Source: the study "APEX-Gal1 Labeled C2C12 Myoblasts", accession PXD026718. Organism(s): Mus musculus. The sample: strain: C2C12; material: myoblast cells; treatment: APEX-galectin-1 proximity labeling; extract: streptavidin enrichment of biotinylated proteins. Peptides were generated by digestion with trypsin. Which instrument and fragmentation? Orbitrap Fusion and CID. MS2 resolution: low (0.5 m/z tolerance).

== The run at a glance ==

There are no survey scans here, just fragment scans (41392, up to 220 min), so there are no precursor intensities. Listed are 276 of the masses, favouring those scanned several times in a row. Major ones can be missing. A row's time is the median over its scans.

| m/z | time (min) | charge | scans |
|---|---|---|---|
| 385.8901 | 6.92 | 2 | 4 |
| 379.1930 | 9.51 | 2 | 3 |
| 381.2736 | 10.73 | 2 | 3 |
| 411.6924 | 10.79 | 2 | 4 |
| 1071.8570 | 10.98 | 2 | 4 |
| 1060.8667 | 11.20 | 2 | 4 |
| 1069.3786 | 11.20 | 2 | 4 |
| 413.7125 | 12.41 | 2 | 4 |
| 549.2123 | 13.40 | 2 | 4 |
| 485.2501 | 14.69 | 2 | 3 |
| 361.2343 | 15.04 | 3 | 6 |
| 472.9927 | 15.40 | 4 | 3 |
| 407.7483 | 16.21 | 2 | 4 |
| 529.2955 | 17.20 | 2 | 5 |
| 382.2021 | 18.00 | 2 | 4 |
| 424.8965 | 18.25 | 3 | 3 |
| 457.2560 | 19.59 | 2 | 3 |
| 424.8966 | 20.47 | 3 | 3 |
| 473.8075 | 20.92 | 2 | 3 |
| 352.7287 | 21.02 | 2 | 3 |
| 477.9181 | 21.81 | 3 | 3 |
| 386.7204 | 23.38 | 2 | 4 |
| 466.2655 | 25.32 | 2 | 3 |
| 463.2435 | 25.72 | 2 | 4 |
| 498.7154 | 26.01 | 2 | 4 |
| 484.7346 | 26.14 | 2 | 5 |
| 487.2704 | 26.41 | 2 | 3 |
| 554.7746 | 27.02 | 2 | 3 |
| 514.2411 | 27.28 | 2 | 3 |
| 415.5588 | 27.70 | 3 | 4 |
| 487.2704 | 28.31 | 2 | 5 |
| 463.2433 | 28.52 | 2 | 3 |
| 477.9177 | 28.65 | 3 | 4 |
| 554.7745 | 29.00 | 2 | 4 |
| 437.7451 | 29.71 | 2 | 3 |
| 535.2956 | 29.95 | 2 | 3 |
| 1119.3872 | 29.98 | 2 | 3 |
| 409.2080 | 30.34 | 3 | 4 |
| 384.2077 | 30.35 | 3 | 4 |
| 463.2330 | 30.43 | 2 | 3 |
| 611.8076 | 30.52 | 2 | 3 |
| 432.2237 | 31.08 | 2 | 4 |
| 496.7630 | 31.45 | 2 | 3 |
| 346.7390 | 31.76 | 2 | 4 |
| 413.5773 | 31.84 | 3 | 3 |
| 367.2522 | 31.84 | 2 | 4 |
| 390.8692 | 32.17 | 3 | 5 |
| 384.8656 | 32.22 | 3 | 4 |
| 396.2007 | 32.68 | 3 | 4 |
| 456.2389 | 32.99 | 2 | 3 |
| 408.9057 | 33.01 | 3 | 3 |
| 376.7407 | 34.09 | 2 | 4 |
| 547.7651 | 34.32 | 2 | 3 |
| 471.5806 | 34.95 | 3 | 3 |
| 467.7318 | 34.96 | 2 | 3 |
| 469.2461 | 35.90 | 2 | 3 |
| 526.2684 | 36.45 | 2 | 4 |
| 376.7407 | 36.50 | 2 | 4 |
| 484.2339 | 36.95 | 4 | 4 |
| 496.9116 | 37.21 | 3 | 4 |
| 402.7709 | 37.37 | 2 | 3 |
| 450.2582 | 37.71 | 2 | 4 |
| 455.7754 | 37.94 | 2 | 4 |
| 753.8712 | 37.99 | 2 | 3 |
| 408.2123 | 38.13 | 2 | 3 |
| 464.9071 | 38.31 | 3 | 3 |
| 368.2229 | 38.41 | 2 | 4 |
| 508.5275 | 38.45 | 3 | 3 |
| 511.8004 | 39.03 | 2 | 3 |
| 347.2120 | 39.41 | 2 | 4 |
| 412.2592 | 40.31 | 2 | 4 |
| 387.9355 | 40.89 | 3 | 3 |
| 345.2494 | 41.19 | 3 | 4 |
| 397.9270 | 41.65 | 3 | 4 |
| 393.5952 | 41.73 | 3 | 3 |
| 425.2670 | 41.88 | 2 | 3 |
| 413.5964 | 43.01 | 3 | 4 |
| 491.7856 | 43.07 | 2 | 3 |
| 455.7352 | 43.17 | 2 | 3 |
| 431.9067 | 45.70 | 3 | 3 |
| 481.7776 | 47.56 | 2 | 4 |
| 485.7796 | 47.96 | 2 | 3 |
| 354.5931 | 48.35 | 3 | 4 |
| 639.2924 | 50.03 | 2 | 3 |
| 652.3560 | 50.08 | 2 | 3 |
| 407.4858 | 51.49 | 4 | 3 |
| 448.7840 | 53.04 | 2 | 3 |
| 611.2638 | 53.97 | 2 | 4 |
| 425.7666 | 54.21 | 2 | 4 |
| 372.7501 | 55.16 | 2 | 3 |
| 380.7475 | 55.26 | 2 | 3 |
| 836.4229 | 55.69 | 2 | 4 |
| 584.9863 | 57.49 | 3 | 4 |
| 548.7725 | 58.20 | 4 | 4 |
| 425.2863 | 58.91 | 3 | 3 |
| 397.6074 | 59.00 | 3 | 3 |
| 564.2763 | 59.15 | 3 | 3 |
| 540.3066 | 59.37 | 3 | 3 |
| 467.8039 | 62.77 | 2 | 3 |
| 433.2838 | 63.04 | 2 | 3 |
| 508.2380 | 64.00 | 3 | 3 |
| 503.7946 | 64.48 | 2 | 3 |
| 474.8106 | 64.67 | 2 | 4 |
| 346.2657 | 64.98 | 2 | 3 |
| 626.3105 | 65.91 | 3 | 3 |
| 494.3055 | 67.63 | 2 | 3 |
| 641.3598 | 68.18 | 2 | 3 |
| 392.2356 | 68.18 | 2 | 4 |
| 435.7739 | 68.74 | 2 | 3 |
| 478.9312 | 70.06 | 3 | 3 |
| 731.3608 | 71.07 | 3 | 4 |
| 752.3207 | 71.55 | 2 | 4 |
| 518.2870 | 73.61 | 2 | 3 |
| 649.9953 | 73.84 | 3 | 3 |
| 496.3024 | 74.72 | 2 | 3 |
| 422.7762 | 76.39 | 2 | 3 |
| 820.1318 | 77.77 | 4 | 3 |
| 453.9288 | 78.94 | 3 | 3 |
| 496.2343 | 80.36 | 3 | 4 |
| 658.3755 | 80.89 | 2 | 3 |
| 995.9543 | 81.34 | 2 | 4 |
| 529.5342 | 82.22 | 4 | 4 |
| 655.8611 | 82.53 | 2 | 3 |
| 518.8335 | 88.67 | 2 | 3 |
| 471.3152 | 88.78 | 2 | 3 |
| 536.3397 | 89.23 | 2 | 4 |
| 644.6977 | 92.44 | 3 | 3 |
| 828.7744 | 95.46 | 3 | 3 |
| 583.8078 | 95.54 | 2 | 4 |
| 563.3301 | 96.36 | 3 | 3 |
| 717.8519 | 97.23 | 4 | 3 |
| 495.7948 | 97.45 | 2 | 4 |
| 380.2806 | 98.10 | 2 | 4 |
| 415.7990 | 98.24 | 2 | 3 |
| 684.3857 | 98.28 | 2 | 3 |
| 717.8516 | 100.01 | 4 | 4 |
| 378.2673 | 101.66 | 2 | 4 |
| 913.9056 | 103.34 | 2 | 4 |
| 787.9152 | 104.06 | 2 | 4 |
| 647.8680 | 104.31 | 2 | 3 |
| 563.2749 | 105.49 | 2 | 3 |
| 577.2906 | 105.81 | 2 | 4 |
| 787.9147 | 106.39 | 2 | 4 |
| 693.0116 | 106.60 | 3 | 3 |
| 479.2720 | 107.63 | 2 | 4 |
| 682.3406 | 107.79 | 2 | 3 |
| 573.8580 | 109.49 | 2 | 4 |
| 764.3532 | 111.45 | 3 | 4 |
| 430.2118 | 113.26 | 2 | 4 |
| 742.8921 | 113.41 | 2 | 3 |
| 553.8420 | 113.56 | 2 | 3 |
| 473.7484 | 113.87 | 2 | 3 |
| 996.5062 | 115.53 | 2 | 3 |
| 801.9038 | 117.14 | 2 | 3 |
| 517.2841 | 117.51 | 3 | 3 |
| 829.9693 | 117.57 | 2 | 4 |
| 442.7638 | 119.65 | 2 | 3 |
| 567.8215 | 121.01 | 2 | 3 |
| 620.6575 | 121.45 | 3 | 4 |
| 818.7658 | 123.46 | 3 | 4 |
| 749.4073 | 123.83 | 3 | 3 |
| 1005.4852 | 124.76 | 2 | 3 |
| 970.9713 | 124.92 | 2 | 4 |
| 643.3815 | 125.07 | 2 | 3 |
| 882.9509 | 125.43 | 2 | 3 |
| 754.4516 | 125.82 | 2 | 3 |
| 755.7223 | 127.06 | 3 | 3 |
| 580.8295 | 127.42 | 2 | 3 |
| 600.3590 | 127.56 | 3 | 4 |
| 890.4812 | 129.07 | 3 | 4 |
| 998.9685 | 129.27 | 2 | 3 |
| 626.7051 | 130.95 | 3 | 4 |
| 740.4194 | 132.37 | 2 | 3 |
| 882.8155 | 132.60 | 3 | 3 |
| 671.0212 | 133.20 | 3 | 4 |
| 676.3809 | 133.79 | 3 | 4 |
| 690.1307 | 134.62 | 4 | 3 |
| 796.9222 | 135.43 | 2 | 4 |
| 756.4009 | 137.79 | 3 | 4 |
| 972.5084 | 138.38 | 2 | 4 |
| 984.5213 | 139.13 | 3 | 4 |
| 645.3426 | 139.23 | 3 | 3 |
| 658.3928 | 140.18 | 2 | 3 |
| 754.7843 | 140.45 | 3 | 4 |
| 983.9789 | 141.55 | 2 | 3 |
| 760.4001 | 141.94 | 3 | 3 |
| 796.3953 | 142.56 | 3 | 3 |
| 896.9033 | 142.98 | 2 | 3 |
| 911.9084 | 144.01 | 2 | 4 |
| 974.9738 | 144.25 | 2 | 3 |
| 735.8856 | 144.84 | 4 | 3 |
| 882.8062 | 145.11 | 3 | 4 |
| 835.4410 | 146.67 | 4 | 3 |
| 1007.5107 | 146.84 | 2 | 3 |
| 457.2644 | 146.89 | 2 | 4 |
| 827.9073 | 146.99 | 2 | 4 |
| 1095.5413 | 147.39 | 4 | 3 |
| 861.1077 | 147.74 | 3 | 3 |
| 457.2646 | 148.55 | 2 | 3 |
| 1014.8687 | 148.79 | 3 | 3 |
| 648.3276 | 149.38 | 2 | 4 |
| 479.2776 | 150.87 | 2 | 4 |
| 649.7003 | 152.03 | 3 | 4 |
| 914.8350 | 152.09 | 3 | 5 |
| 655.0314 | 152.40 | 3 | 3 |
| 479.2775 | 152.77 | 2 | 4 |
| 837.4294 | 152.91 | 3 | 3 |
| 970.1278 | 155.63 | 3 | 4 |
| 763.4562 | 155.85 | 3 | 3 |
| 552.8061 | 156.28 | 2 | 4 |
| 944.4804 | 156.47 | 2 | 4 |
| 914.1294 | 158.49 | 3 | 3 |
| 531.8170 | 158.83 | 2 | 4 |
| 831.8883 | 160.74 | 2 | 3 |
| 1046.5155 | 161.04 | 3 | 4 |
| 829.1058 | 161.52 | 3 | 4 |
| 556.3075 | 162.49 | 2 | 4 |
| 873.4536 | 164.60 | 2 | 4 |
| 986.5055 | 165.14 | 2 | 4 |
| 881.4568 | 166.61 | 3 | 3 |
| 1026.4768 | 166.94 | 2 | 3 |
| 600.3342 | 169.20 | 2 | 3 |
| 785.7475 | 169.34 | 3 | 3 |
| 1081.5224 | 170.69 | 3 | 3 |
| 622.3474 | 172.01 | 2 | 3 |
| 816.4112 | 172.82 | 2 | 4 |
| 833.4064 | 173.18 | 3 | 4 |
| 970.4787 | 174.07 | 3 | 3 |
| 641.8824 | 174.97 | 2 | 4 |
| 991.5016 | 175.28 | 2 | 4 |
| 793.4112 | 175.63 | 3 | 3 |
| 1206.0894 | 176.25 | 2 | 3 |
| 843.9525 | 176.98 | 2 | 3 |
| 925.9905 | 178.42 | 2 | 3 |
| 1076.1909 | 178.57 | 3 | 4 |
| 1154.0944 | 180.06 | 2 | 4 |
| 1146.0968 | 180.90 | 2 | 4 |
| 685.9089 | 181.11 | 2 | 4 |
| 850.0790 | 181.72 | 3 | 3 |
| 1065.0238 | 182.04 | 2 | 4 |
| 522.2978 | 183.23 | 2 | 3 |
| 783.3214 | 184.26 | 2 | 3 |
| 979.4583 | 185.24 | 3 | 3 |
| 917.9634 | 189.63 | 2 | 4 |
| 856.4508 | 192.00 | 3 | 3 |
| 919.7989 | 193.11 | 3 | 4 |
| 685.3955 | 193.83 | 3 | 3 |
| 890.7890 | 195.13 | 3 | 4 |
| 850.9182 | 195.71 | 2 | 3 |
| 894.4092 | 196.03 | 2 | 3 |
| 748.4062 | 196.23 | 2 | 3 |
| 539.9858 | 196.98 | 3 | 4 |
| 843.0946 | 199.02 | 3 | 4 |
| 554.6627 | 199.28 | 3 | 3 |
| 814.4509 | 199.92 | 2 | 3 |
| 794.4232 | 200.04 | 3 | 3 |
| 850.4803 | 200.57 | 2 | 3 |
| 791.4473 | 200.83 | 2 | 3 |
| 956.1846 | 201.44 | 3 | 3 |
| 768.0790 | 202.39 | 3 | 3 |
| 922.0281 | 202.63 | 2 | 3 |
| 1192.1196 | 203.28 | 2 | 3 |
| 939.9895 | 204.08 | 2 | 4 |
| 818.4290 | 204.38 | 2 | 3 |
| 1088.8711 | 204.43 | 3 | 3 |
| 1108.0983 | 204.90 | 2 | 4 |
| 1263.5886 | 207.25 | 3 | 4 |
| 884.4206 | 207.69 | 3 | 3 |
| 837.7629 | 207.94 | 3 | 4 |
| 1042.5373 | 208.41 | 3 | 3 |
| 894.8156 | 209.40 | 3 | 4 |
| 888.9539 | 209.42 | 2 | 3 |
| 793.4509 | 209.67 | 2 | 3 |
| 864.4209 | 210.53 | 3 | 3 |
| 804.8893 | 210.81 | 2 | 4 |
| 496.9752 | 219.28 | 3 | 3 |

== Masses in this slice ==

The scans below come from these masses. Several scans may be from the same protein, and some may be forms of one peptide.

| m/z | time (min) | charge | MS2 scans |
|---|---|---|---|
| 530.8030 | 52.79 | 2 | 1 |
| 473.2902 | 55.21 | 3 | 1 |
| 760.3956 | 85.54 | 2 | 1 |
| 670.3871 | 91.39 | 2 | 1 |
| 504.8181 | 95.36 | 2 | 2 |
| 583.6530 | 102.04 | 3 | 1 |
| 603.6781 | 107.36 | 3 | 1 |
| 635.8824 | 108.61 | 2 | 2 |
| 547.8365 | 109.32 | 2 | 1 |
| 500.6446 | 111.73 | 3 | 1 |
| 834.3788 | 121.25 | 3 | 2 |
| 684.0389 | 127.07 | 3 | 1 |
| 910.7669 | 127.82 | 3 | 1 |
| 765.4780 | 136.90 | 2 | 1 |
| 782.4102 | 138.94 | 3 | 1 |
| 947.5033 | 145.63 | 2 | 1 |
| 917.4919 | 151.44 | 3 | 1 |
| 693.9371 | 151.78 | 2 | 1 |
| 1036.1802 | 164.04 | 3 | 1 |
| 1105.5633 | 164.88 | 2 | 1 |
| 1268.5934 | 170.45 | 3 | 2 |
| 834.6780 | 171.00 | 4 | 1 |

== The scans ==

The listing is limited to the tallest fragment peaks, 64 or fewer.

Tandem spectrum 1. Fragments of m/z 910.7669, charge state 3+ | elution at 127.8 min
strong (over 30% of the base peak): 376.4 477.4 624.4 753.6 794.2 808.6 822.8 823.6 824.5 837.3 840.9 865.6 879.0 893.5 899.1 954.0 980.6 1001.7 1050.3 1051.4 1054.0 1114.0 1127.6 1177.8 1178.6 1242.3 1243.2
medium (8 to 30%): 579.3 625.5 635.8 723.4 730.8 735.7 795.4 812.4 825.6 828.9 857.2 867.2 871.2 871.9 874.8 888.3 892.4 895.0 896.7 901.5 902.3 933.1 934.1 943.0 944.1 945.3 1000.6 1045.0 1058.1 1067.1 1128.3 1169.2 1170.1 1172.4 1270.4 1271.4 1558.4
Fragment matches:
y1	376.4
y2	477.4
y3	624.4
y4	753.6
y5	824.5
y11^2	730.8
y12^2	812.4
y13^2	840.9
b3	579.3
b5	723.4
b7	865.6
b11^2	635.8
b14^2	808.6
b15^2	837.3
b17^2	954.0
b19^2	1054.0
b20^2	1127.6
b21^2	1177.8
b16-H2O^2	901.5
b18-H2O^2	980.6
b19-H2O^2	1045.0
b21-H2O^2	1169.2
y3 13C	625.5
y5 13C	825.6
Ranked matches:
1. (+229.16)-SDFGSAAGQGYC(+57.02)QGGFSAEFTK(+229.16) - 99%

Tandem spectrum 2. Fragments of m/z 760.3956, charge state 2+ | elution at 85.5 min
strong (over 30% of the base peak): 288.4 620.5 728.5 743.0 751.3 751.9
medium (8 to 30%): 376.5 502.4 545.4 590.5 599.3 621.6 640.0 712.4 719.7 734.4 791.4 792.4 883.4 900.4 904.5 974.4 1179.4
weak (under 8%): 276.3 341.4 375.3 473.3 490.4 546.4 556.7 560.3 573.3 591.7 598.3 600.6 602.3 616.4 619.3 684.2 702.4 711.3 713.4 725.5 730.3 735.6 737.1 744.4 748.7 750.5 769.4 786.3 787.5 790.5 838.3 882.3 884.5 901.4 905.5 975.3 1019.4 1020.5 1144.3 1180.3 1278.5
Fragment matches:
y1	376.5
y3	620.5
y4	734.4
y5	791.4
y6	904.5
y7	1019.4
y8	1179.4
y8^2	590.5
y9^2	640.0
b3	341.4
b5	616.4
b7	786.3
b8	900.4
y3-H2O	602.3
b5-H2O	598.3
b5-NH3	599.3
b6-H2O	711.3
b6-NH3	712.4
b7-NH3	769.4
b8-H2O	882.3
b8-NH3	883.4
a4	473.3
precursor-H2O^2	751.3
y3 13C	621.6
b6-NH3 13C	713.4
y5 13C	792.4
b8-NH3 13C	884.5
b8 13C	901.4
y6 13C	905.5
y7 13C	1020.5
y8 13C	1180.3
Ranked matches:
1. QLVC(+57.02)DLGNPM(+15.99)K(+229.16) - 95%
2. QLVC(+57.02)DLGNP(+15.99)MK(+229.16) - 5%

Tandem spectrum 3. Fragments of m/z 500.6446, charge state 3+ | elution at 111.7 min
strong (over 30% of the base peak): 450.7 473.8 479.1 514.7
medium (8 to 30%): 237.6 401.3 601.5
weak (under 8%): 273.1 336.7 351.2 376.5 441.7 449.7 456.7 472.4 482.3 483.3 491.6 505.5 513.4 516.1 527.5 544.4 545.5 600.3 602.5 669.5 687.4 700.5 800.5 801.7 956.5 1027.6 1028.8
Fragment matches:
y1	376.5
y2^2	237.6
y3	544.4
y4	601.5
y5	700.5
y5^2	351.2
b5	687.4
b6	800.5
b7^2	450.7
b8^2	479.1
b9	1027.6
b9^2	514.7
y8-H2O^2	491.6
y3 13C	545.5
y4 13C	602.5
Ranked matches:
1. (+229.16)-DGVSVLVGAPK(+229.16) - 99%

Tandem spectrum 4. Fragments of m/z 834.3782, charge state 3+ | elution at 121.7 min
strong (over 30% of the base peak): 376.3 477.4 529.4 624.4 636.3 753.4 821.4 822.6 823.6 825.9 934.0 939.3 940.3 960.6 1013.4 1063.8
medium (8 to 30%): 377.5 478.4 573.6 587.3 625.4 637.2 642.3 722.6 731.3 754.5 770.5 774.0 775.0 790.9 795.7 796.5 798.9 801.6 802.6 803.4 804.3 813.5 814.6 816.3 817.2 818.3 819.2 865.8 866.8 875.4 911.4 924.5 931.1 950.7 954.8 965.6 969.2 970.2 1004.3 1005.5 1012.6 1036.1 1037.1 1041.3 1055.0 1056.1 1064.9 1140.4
Compared with scan 1, the neutral mass is about 229.17 Da lighter. Shared peaks include that scan's y1, y2, y3 and y4. Shifted by that mass, divided by the ion's charge: scan 1's b7 to 636.3, b19^2 to 939.3.
Fragment matches:
y1	376.3
y2	477.4
y3	624.4
y4	753.4
y6	911.4
y16^2	969.2
b7	636.3
b9	821.4
b19^2	939.3
b21^2	1063.8
b9-H2O or y12-H2O^2	803.4
y1 13C	377.5
y2 13C	478.4
y3 13C	625.4
b7 13C	637.2
y4 13C	754.5
Ranked matches:
1. SDFGSAAGQGYC(+57.02)QGGFSAEFTK(+229.16) - 99%

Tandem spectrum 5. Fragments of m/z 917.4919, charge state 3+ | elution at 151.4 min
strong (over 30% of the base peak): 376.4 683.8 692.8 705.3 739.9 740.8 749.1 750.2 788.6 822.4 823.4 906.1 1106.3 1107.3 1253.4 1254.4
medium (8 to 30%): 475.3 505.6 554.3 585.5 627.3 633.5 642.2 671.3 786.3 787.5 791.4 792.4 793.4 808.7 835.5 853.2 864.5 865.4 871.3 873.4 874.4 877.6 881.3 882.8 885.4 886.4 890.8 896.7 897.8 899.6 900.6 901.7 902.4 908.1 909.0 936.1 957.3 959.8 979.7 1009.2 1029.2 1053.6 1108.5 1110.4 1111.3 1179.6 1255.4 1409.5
Fragment matches:
y6	791.4
y9	1106.3
y10	1253.4
y11^2	683.8
b10^2	585.5
b11^2	642.2
b12^2	692.8
b13^2	749.1
b14^2	822.4
b15^2	871.3
b18^2	1053.6
b6-H2O	835.5
b13-H2O^2	739.9
y10^2 or y5-NH3	627.3
y10 13C	1254.4
Ranked matches:
1. (+229.16)-GRPIISASASLTIFPSMFNPEER isolated at M+1 - 85%

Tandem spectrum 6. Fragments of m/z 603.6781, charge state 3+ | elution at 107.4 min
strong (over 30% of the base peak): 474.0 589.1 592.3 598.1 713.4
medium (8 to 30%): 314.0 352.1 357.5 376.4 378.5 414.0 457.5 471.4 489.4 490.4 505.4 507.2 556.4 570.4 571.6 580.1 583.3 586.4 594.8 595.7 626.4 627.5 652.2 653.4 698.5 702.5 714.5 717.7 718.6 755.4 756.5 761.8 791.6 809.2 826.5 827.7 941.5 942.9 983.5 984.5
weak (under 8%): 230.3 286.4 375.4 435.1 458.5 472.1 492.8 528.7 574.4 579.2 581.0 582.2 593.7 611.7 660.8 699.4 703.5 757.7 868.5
Fragment matches:
y3	375.4
y4	489.4
y5	626.4
y6	713.4
y7	826.5
y8	941.5
y10^2	556.4
b3	570.4
b4	698.5
b5	755.4
b6	868.5
b9^2	592.3
b12^2	761.8
b13-H2O^2	809.2
y7^2 or y11^3	414.0
y8^2 or y4-H2O	471.4
precursor-H2O^3	598.1
y4 13C	490.4
y5 13C	627.5
b4 13C	699.4
y6 13C	714.5
b5 13C	756.5
Ranked matches:
1. (+229.16)-VQLQGLDLSHNSLR - 99%

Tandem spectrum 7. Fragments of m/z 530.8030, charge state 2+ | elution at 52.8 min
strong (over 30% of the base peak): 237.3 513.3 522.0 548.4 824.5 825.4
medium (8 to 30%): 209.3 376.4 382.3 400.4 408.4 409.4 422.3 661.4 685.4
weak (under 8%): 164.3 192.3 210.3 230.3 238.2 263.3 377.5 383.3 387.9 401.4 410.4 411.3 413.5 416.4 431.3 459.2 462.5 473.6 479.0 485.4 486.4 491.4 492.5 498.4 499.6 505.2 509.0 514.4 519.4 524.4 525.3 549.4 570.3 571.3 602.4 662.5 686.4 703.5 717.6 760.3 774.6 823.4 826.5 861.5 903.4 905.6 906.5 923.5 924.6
Fragment matches:
y1	376.4
y2	491.4
y3	548.4
y4	661.4
y5	824.5
y6	923.5
y6^2	462.5
b2	237.3
b3	400.4
b4	513.3
b5	570.3
b6	685.4
b3-H2O	382.3
a2	209.3
a4	485.4
precursor-H2O^2	522.0
y1 13C	377.5
b3-H2O 13C	383.3
b3 13C	401.4
y2 13C	492.5
b4 13C	514.4
y3 13C	549.4
b5 13C	571.3
y4 13C	662.5
b6 13C	686.4
y5 13C	825.4
y6 13C	924.6
Ranked matches:
1. HVYLGDK(+229.16) - 99%

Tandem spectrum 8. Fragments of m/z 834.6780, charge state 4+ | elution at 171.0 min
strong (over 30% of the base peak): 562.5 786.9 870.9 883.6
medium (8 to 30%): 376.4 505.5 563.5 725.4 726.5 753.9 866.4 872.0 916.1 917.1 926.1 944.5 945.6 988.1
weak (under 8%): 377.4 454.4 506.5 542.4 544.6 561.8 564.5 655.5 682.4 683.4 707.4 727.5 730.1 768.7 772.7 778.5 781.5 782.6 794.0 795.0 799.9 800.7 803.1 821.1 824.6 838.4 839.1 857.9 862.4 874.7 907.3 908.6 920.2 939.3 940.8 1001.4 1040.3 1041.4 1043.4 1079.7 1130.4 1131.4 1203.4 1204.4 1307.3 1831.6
Fragment matches:
y1	376.4
y2	505.5
y3	562.5
y4	725.4
y5	824.6
y11^2	753.9
y12^2	803.1
b3	542.4
b4	655.5
b5	768.7
b13^2	866.4
b14^2	916.1
y12-H2O^2	794.0
y1 13C	377.4
y2 13C	506.5
y3 13C	563.5
y4 13C	726.5
Ranked matches:
1. (+229.16)-AQILLDC(+57.02)GEDNIC(+57.02)VPDLQLDVYGEK(+229.16) - 99%

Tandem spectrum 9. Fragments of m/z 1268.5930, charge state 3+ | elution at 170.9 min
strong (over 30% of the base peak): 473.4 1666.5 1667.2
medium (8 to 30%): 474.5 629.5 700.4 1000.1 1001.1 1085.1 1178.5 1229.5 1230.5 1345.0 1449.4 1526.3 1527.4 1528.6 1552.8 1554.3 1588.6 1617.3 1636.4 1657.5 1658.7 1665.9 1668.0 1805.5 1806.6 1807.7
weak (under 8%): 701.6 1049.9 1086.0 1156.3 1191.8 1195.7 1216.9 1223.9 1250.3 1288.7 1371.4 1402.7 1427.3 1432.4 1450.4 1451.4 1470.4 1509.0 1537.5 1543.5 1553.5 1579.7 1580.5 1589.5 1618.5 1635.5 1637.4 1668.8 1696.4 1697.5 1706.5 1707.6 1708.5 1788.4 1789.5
Fragment matches:
y2	473.4
y4	629.5
y5	700.4
y14	1665.9
y17^2	1000.1
y19^2	1085.1
y21^2	1178.5
y24^2	1345.0
b11	1229.5
b13	1449.4
b29^2	1552.8
b30^2	1588.6
b32-H2O^2 or y29-H2O^2	1657.5
y29^2 or b32^2	1666.5
y2 13C	474.5
y5 13C	701.6
b13 13C	1450.4
Ranked matches:
1. QASSVYDDSYLGYSVAVGEFSGDDTEDFVAGVPK(+229.16) - 90%

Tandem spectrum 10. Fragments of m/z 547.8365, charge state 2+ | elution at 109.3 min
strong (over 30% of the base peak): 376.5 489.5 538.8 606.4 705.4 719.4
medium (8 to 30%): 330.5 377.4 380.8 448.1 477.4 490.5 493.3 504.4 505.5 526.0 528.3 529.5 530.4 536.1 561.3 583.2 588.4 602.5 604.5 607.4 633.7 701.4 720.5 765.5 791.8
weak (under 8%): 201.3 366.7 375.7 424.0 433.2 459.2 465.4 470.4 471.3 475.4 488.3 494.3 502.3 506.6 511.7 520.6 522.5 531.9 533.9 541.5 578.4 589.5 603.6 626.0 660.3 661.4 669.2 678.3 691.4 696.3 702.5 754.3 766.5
Fragment matches:
y1	376.5
y2	489.5
y3	602.5
y4	765.5
y5^2	448.1
y6^2	504.4
b2	201.3
b4	493.3
b5	606.4
b6	719.4
b4-H2O	475.4
b5-H2O	588.4
b6-H2O	701.4
a5	578.4
precursor-H2O^2	538.8
y1 13C	377.4
y2 13C	490.5
b4 13C	494.3
b5-H2O 13C	589.5
y3 13C	603.6
b5 13C	607.4
b6-H2O 13C	702.5
b6 13C	720.5
y4 13C	766.5
Ranked matches:
1. SLEYLLK(+229.16) - 99%

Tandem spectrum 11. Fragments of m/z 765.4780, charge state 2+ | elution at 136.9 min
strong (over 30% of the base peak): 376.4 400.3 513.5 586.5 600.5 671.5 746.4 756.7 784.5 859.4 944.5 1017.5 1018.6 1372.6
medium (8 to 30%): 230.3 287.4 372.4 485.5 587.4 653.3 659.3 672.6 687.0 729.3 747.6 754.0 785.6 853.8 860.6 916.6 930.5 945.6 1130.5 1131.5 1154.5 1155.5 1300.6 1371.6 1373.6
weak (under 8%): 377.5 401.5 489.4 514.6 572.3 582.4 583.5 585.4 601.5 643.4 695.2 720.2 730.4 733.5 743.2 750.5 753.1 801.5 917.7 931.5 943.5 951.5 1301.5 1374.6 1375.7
Fragment matches:
y1	376.4
y2	489.4
y3	586.5
y4	746.4
y5	859.4
y6	930.5
y7	1017.5
y8	1130.5
b1	287.4
b2	400.3
b3	513.5
b4	600.5
b5	671.5
b6	784.5
b7	944.5
b9	1154.5
b4-H2O	582.4
b5-H2O	653.3
a2	372.4
a3	485.5
a4	572.3
a5	643.4
a7	916.6
precursor-H2O^2	756.7
y1 13C	377.5
b2 13C	401.5
b3 13C	514.6
y3 13C	587.4
b4 13C	601.5
b5 13C	672.6
b6 13C	785.6
y6 13C	931.5
b7 13C	945.6
y7 13C	1018.6
y8 13C	1131.5
b9 13C	1155.5
Ranked matches:
1. (+229.16)-GLISALC(+57.02)PLK(+229.16) - 99%

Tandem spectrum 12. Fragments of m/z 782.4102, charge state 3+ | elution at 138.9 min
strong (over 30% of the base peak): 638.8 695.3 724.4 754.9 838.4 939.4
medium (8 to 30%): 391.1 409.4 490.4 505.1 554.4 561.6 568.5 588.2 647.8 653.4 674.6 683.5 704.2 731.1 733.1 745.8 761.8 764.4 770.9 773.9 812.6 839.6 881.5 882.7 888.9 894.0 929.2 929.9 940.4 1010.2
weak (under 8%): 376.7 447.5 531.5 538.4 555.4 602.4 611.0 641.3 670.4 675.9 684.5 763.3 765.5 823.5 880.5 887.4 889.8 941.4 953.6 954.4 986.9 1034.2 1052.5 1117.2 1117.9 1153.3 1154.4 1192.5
Fragment matches:
y3	409.4
y4	538.4
y5	653.4
y7	838.4
y8	939.4
y9	1052.5
y13^2	733.1
y19^2	1010.2
b4	568.5
b5	683.5
b7	881.5
b10	1192.5
b11^2	647.8
b12^2	704.2
b13^2	754.9
b11-H2O^2	638.8
b14-H2O^2	773.9
y8 13C	940.4
Ranked matches:
1. (+229.16)-PAGIDPTPTLTLTGQDEFSR - 99%

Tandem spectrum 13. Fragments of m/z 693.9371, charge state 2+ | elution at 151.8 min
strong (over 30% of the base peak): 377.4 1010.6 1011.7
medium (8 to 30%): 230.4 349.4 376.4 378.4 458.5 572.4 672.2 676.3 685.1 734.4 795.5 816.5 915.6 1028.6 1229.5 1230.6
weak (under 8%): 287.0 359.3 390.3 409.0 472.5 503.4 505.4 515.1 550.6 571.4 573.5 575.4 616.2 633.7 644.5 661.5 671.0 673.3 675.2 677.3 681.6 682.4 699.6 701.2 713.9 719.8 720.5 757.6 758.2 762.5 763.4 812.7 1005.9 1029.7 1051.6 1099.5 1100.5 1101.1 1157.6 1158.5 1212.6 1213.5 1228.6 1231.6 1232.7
Fragment matches:
y3	359.3
y4	472.5
y5	571.4
y9	1010.6
b1	377.4
b3	575.4
b5	816.5
b6	915.6
b7	1028.6
b8	1099.5
b9	1212.6
y7-NH3	795.5
a1	349.4
precursor-H2O^2	685.1
b1 13C	378.4
y9 13C	1011.7
b7 13C	1029.7
b8 13C	1100.5
b9 13C	1213.5
Ranked matches:
1. (+229.16)-FPTLQVLALR - 99%

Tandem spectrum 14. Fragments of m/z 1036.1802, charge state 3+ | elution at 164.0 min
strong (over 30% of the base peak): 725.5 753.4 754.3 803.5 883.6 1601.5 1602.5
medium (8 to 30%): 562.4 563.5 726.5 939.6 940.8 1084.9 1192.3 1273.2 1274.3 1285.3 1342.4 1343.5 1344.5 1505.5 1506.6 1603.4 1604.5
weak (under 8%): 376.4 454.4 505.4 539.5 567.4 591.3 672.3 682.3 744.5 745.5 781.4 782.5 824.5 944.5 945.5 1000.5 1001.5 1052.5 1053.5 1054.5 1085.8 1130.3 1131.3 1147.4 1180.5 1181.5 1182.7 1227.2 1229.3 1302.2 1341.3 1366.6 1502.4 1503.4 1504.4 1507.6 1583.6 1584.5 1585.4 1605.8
Against scan 8, this peptide measures about 229.16 Da lighter. Shared peaks include scan 8's y2, y3, y4, y5 and y11^2.
Fragment matches:
y2	505.4
y3	562.4
y4	725.5
y5	824.5
y7	1052.5
y8	1180.5
y11	1505.5
y11^2	753.4
y19^2	1227.2
y21^2	1341.3
b9	1000.5
b11	1229.3
b12	1342.4
b13	1502.4
b14	1601.5
b19^2	1084.9
b22^2	1273.2
b14-H2O	1583.6
y14^2 or y6	939.6
y3 13C	563.5
y4 13C	726.5
y7 13C	1053.5
y8 13C	1181.5
b12 13C	1343.5
y11 13C	1506.6
b14 13C	1602.5
Ranked matches:
1. AQILLDC(+57.02)GEDNIC(+57.02)VPDLQLDVYGEK(+229.16) - 99%

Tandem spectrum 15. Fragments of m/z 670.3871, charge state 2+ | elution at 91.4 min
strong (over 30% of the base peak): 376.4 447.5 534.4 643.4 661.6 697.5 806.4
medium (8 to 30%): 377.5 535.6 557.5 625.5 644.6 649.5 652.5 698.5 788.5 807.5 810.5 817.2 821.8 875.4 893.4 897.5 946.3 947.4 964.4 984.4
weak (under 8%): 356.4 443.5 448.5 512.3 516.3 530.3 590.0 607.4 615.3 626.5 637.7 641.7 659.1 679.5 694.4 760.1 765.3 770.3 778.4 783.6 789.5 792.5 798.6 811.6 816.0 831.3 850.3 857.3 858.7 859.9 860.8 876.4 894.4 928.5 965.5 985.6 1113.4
Fragment matches:
y1	376.4
y2	447.5
y3	534.4
y4	697.5
y5	810.5
y6	897.5
y7	984.4
y8^2	557.5
b3	356.4
b5	530.3
b6	643.4
b7	806.4
b8	893.4
b9	964.4
y3-H2O	516.3
y4-H2O	679.5
y5-H2O	792.5
b5-H2O	512.3
b6-H2O	625.5
b7-H2O	788.5
b8-H2O	875.4
a6	615.3
a7	778.4
precursor-H2O^2	661.6
y1 13C	377.5
y2 13C	448.5
y3 13C	535.6
b6-H2O 13C	626.5
b6 13C	644.6
y4 13C	698.5
b7-H2O 13C	789.5
b7 13C	807.5
y5 13C	811.6
b8-H2O 13C	876.4
b8 13C	894.4
b9 13C	965.5
y7 13C	985.6
Ranked matches:
1. ILESSLYSAK(+229.16) - 99%

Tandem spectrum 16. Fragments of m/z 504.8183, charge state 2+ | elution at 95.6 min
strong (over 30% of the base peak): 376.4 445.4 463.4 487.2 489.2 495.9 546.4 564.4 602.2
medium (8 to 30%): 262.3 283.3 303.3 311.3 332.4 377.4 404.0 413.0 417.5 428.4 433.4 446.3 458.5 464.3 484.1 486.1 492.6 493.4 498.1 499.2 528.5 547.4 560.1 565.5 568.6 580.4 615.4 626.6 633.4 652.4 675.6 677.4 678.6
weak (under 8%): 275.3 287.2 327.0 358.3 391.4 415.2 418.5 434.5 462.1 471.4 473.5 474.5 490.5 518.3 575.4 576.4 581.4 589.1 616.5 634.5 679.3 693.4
Fragment matches:
y1	376.4
y2	463.4
y3	564.4
y4	677.4
y5^2	413.0
b3	332.4
b4	445.4
b5	546.4
b6	633.4
y1-H2O	358.3
b6-H2O	615.4
precursor-H2O^2	495.9
y1 13C	377.4
y2 13C	464.3
y3 13C	565.5
b6-H2O 13C	616.5
b6 13C	634.5
Ranked matches:
1. ALFLTSK(+229.16) - 95%

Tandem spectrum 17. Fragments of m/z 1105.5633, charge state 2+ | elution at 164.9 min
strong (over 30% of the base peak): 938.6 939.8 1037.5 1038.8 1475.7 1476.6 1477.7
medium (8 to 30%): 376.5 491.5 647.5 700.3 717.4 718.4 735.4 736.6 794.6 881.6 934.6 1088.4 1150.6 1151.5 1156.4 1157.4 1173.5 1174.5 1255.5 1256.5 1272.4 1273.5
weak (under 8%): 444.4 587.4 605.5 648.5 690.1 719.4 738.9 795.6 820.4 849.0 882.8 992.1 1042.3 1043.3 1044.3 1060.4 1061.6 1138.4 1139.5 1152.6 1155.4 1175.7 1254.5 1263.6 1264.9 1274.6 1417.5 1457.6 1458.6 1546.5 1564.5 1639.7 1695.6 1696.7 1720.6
Fragment matches:
y1	376.5
y2	491.5
y4	647.5
y5	794.6
y6	881.6
y7	938.6
y8	1037.5
y9	1150.6
y11^2	690.1
y12	1475.7
b7	735.4
b10	1060.4
b11	1173.5
b12	1272.4
b7-H2O	717.4
b7-NH3	718.4
b11-NH3	1156.4
b12-NH3	1255.5
y4 13C	648.5
b7-NH3 13C	719.4
y5 13C	795.6
y6 13C	882.8
y9 13C	1151.5
b11-NH3 13C	1157.4
b12-NH3 13C	1256.5
Ranked matches:
1. DLDGNGYPDLIVGSFGVDK(+229.16) - 99%

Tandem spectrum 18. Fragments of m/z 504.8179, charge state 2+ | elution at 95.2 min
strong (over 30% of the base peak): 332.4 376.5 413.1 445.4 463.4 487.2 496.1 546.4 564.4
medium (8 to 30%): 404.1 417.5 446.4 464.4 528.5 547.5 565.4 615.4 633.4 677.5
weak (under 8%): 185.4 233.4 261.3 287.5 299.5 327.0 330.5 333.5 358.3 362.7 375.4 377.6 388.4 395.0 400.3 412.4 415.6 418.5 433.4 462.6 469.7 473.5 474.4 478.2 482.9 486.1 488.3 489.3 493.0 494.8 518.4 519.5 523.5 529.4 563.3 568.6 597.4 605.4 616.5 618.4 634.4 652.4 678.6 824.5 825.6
The same precursor as scan 16 and at about the same time. Recurring here: that scan's b4, b5, b6, y1, y2, y3, y4 and y5^2.
Fragment matches:
y1	376.5
y2	463.4
y3	564.4
y4	677.5
y5	824.5
y5^2	413.1
b3	332.4
b4	445.4
b5	546.4
b6	633.4
y5-H2O^2	404.1
b5-H2O	528.5
b6-H2O	615.4
a4	417.5
a5	518.4
precursor-H2O^2	496.1
y1 13C	377.6
b4 13C	446.4
y2 13C	464.4
b5-H2O 13C	529.4
b5 13C	547.5
y3 13C	565.4
b6-H2O 13C	616.5
b6 13C	634.4
y4 13C	678.6
y5 13C	825.6
Ranked matches:
1. ALFLTSK(+229.16) - 99%

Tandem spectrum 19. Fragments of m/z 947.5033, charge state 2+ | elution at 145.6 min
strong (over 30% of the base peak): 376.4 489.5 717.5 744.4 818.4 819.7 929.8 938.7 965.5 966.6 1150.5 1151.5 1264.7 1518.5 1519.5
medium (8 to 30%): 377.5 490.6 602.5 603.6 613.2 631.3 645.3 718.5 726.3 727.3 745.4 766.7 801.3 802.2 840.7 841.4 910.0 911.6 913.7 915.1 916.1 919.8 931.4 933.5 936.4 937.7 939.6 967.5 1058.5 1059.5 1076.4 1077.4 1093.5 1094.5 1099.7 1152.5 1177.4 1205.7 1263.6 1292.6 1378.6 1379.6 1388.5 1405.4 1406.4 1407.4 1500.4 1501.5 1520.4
Fragment matches:
y1	376.4
y2	489.5
y3	602.5
y4	717.5
y5	818.4
y6	965.5
y7	1093.5
y8	1150.5
y9	1263.6
y10	1378.6
y13^2	840.7
b6	631.3
b7	744.4
b8	801.3
b10	1076.4
b11	1177.4
b12	1292.6
b14	1518.5
b6-H2O	613.2
b7-H2O	726.3
b10-H2O	1058.5
b10-NH3	1059.5
b13-NH3	1388.5
precursor-H2O^2	938.7
y1 13C	377.5
y2 13C	490.6
y3 13C	603.6
y4 13C	718.5
b7 13C	745.4
y6 13C	966.6
b10 13C	1077.4
y7 13C	1094.5
y8 13C	1151.5
b14 13C	1519.5
Ranked matches:
1. VDTEADLGQFTDIIK(+229.16) - 99%

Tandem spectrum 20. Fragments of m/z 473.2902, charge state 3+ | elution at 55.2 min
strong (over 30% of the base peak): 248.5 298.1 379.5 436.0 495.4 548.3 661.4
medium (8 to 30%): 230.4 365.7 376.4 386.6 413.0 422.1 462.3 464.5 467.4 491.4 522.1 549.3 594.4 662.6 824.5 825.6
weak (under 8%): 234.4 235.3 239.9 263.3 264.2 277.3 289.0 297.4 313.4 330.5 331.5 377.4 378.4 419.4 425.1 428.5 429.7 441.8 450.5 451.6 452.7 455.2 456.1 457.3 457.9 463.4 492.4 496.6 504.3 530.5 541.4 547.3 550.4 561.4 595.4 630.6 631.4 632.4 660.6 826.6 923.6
Relative to scan 7, the neutral mass is about 357.26 Da heavier. Recurring here: scan 7's y1, y2, y3, y4, y5, y6 and y6^2. Moved by the same mass: scan 7's b2 to 594.4 (b3 here).
Fragment matches:
y1	376.4
y2	491.4
y3	548.3
y4	661.4
y5	824.5
y5^2	413.0
y6	923.6
y6^2	462.3
b2	495.4
b2^2	248.5
b3	594.4
b3^2	298.1
b4^2	379.5
b5^2	436.0
b6^2	464.5
b7^2 or y7-H2O^2	522.1
y1 13C	377.4
y2 13C	492.4
y3 13C	549.3
b3 13C	595.4
y4 13C	662.6
y5 13C	825.6
Ranked matches:
1. K(+229.16)HVYLGDK(+229.16) - 85%
2. (+229.16)-KHVYLGDK(+229.16) - 10%

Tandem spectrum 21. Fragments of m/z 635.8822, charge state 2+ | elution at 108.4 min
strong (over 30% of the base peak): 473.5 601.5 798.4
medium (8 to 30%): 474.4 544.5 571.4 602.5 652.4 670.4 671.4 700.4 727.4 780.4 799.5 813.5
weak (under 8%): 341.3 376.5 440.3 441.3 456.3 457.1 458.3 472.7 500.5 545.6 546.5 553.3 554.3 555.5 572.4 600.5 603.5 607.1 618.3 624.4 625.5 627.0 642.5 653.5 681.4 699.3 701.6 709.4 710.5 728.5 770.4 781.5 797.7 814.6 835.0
Compared with scan 3, this peptide measures about 229.16 Da lighter. The peaks in common include that scan's y3, y4 and y5. Moved by the same mass: scan 3's b5 to 458.3, b6 to 571.4, b9 to 798.4.
Fragment matches:
y2	473.5
y3	544.5
y4	601.5
y5	700.4
y6	813.5
b5	458.3
b6	571.4
b7	670.4
b8	727.4
b9	798.4
b5-H2O	440.3
b6-H2O	553.3
b7-H2O	652.4
b8-H2O	709.4
b9-H2O	780.4
a9	770.4
precursor-H2O^2	627.0
b5-H2O 13C	441.3
y2 13C	474.4
y3 13C	545.6
b6-H2O 13C	554.3
b6 13C	572.4
y4 13C	602.5
b7-H2O 13C	653.5
b7 13C	671.4
y5 13C	701.6
b8-H2O 13C	710.5
b8 13C	728.5
b9-H2O 13C	781.5
b9 13C	799.5
y6 13C	814.6
Ranked matches:
1. DGVSVLVGAPK(+229.16) - 99%

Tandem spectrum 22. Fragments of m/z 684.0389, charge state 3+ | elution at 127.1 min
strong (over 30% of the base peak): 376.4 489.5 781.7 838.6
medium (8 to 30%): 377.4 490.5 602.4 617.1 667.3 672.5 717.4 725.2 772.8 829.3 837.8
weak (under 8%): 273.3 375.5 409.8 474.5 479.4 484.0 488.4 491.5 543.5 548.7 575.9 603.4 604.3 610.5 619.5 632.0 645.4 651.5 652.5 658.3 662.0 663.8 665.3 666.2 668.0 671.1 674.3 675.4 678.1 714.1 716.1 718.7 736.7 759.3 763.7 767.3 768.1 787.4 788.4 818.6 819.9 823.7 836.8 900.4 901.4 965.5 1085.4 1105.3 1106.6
Compared with scan 19, the neutral mass is about 156.10 Da heavier. Recurring here: that scan's y1, y2, y3, y4 and y5. Shifted by that mass: scan 19's b6 to 787.4 (b7 here), b7 to 900.4 (b8 here).
Fragment matches:
y1	376.4
y2	489.5
y3	602.4
y4	717.4
y5	818.6
y8^2	575.9
b6	672.5
b7	787.4
b8	900.4
b10^2	543.5
b11^2	617.1
b12^2	667.3
b13^2	725.2
b14^2	781.7
b15^2	837.8
b15-H2O^2 or b15-NH3^2	829.3
y1 13C	377.4
y2 13C	490.5
b8 13C	901.4
Ranked matches:
1. RVDTEADLGQFTDIIK(+229.16) - 99%

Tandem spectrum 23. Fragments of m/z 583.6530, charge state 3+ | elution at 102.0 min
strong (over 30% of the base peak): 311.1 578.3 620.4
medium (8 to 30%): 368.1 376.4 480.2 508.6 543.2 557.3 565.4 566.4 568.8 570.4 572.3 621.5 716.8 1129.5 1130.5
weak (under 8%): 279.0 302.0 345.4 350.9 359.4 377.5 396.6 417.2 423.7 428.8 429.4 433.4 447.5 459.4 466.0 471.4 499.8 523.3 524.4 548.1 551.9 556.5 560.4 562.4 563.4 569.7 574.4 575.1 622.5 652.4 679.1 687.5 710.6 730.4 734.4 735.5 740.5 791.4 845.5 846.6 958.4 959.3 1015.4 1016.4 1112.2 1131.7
Against scan 2, the neutral mass is about 229.16 Da heavier. Shared peaks include scan 2's y1, y3, y4 and y5. Moved by the same mass: that scan's b3 to 570.4, b5 to 845.5, b8 to 1129.5.
Fragment matches:
y1	376.4
y2	523.3
y3	620.4
y3^2	311.1
y4	734.4
y5	791.4
b2	471.4
b3	570.4
b4	730.4
b5	845.5
b6^2	480.2
b7^2	508.6
b8	1129.5
b8^2	565.4
y1 13C	377.5
y3 13C	621.5
b5 13C	846.6
b8 13C	1130.5
Ranked matches:
1. (+229.16)-QLVC(+57.02)DLGNPM(+15.99)K(+229.16) - 99%

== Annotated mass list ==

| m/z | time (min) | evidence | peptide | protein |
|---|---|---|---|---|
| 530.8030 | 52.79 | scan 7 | HVYLGDK(+229.16) | Itga5 |
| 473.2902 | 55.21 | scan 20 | K(+229.16)HVYLGDK(+229.16) (site uncertain) | Itga5 |
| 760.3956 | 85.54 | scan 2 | QLVC(+57.02)DLGNPM(+15.99)K(+229.16) (site uncertain) | Itga5 |
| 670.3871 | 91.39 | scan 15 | ILESSLYSAK(+229.16) | Itga5 |
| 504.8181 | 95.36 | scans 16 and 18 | ALFLTSK(+229.16) | Itga5 |
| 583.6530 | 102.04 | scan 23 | (+229.16)-QLVC(+57.02)DLGNPM(+15.99)K(+229.16) | Itga5 |
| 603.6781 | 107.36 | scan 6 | (+229.16)-VQLQGLDLSHNSLR | Cd14 |
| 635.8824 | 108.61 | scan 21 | DGVSVLVGAPK(+229.16) | Itga5 |
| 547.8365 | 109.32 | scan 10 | SLEYLLK(+229.16) | Cd14 |
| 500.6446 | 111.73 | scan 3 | (+229.16)-DGVSVLVGAPK(+229.16) | Itga5 |
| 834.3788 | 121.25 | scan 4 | SDFGSAAGQGYC(+57.02)QGGFSAEFTK(+229.16) | Itga5 |
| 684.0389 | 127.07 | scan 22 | RVDTEADLGQFTDIIK(+229.16) | Cd14 |
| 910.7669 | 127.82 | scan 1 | (+229.16)-SDFGSAAGQGYC(+57.02)QGGFSAEFTK(+229.16) | Itga5 |
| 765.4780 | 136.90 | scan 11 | (+229.16)-GLISALC(+57.02)PLK(+229.16) | Cd14 |
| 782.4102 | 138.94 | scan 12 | (+229.16)-PAGIDPTPTLTLTGQDEFSR | Itga5 |
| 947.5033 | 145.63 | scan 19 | VDTEADLGQFTDIIK(+229.16) | Cd14 |
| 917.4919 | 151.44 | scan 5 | (+229.16)-GRPIISASASLTIFPSMFNPEER isolated at M+1 | Itga5 |
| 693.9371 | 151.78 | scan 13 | (+229.16)-FPTLQVLALR | Cd14 |
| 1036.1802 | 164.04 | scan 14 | AQILLDC(+57.02)GEDNIC(+57.02)VPDLQLDVYGEK(+229.16) | Itga5 |
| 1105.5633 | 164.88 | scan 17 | DLDGNGYPDLIVGSFGVDK(+229.16) | Itga5 |
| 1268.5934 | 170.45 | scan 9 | QASSVYDDSYLGYSVAVGEFSGDDTEDFVAGVPK(+229.16) | Itga5 |
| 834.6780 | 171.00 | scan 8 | (+229.16)-AQILLDC(+57.02)GEDNIC(+57.02)VPDLQLDVYGEK(+229.16) | Itga5 |

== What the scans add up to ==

- Scans 1, 2, 3, 4, 5, 7, 8, 9, 12, 14, 15, 16, 17, 18, 20, 21 and 23: 12 peptides of Integrin alpha-5 (Itga5, P11688). These scans cover residues 75-85, 123-132, 197-218, 265-298, 375-394, 468-486, 492-514, 563-569, 642-674 and 731-741 of its 1053 residues.
- Scans 6, 10, 11, 13, 19 and 22: 6 peptides of Monocyte differentiation antigen CD14 (Cd14, P10810). These scans cover residues 61-83, 207-226 and 245-258 of its 366 residues.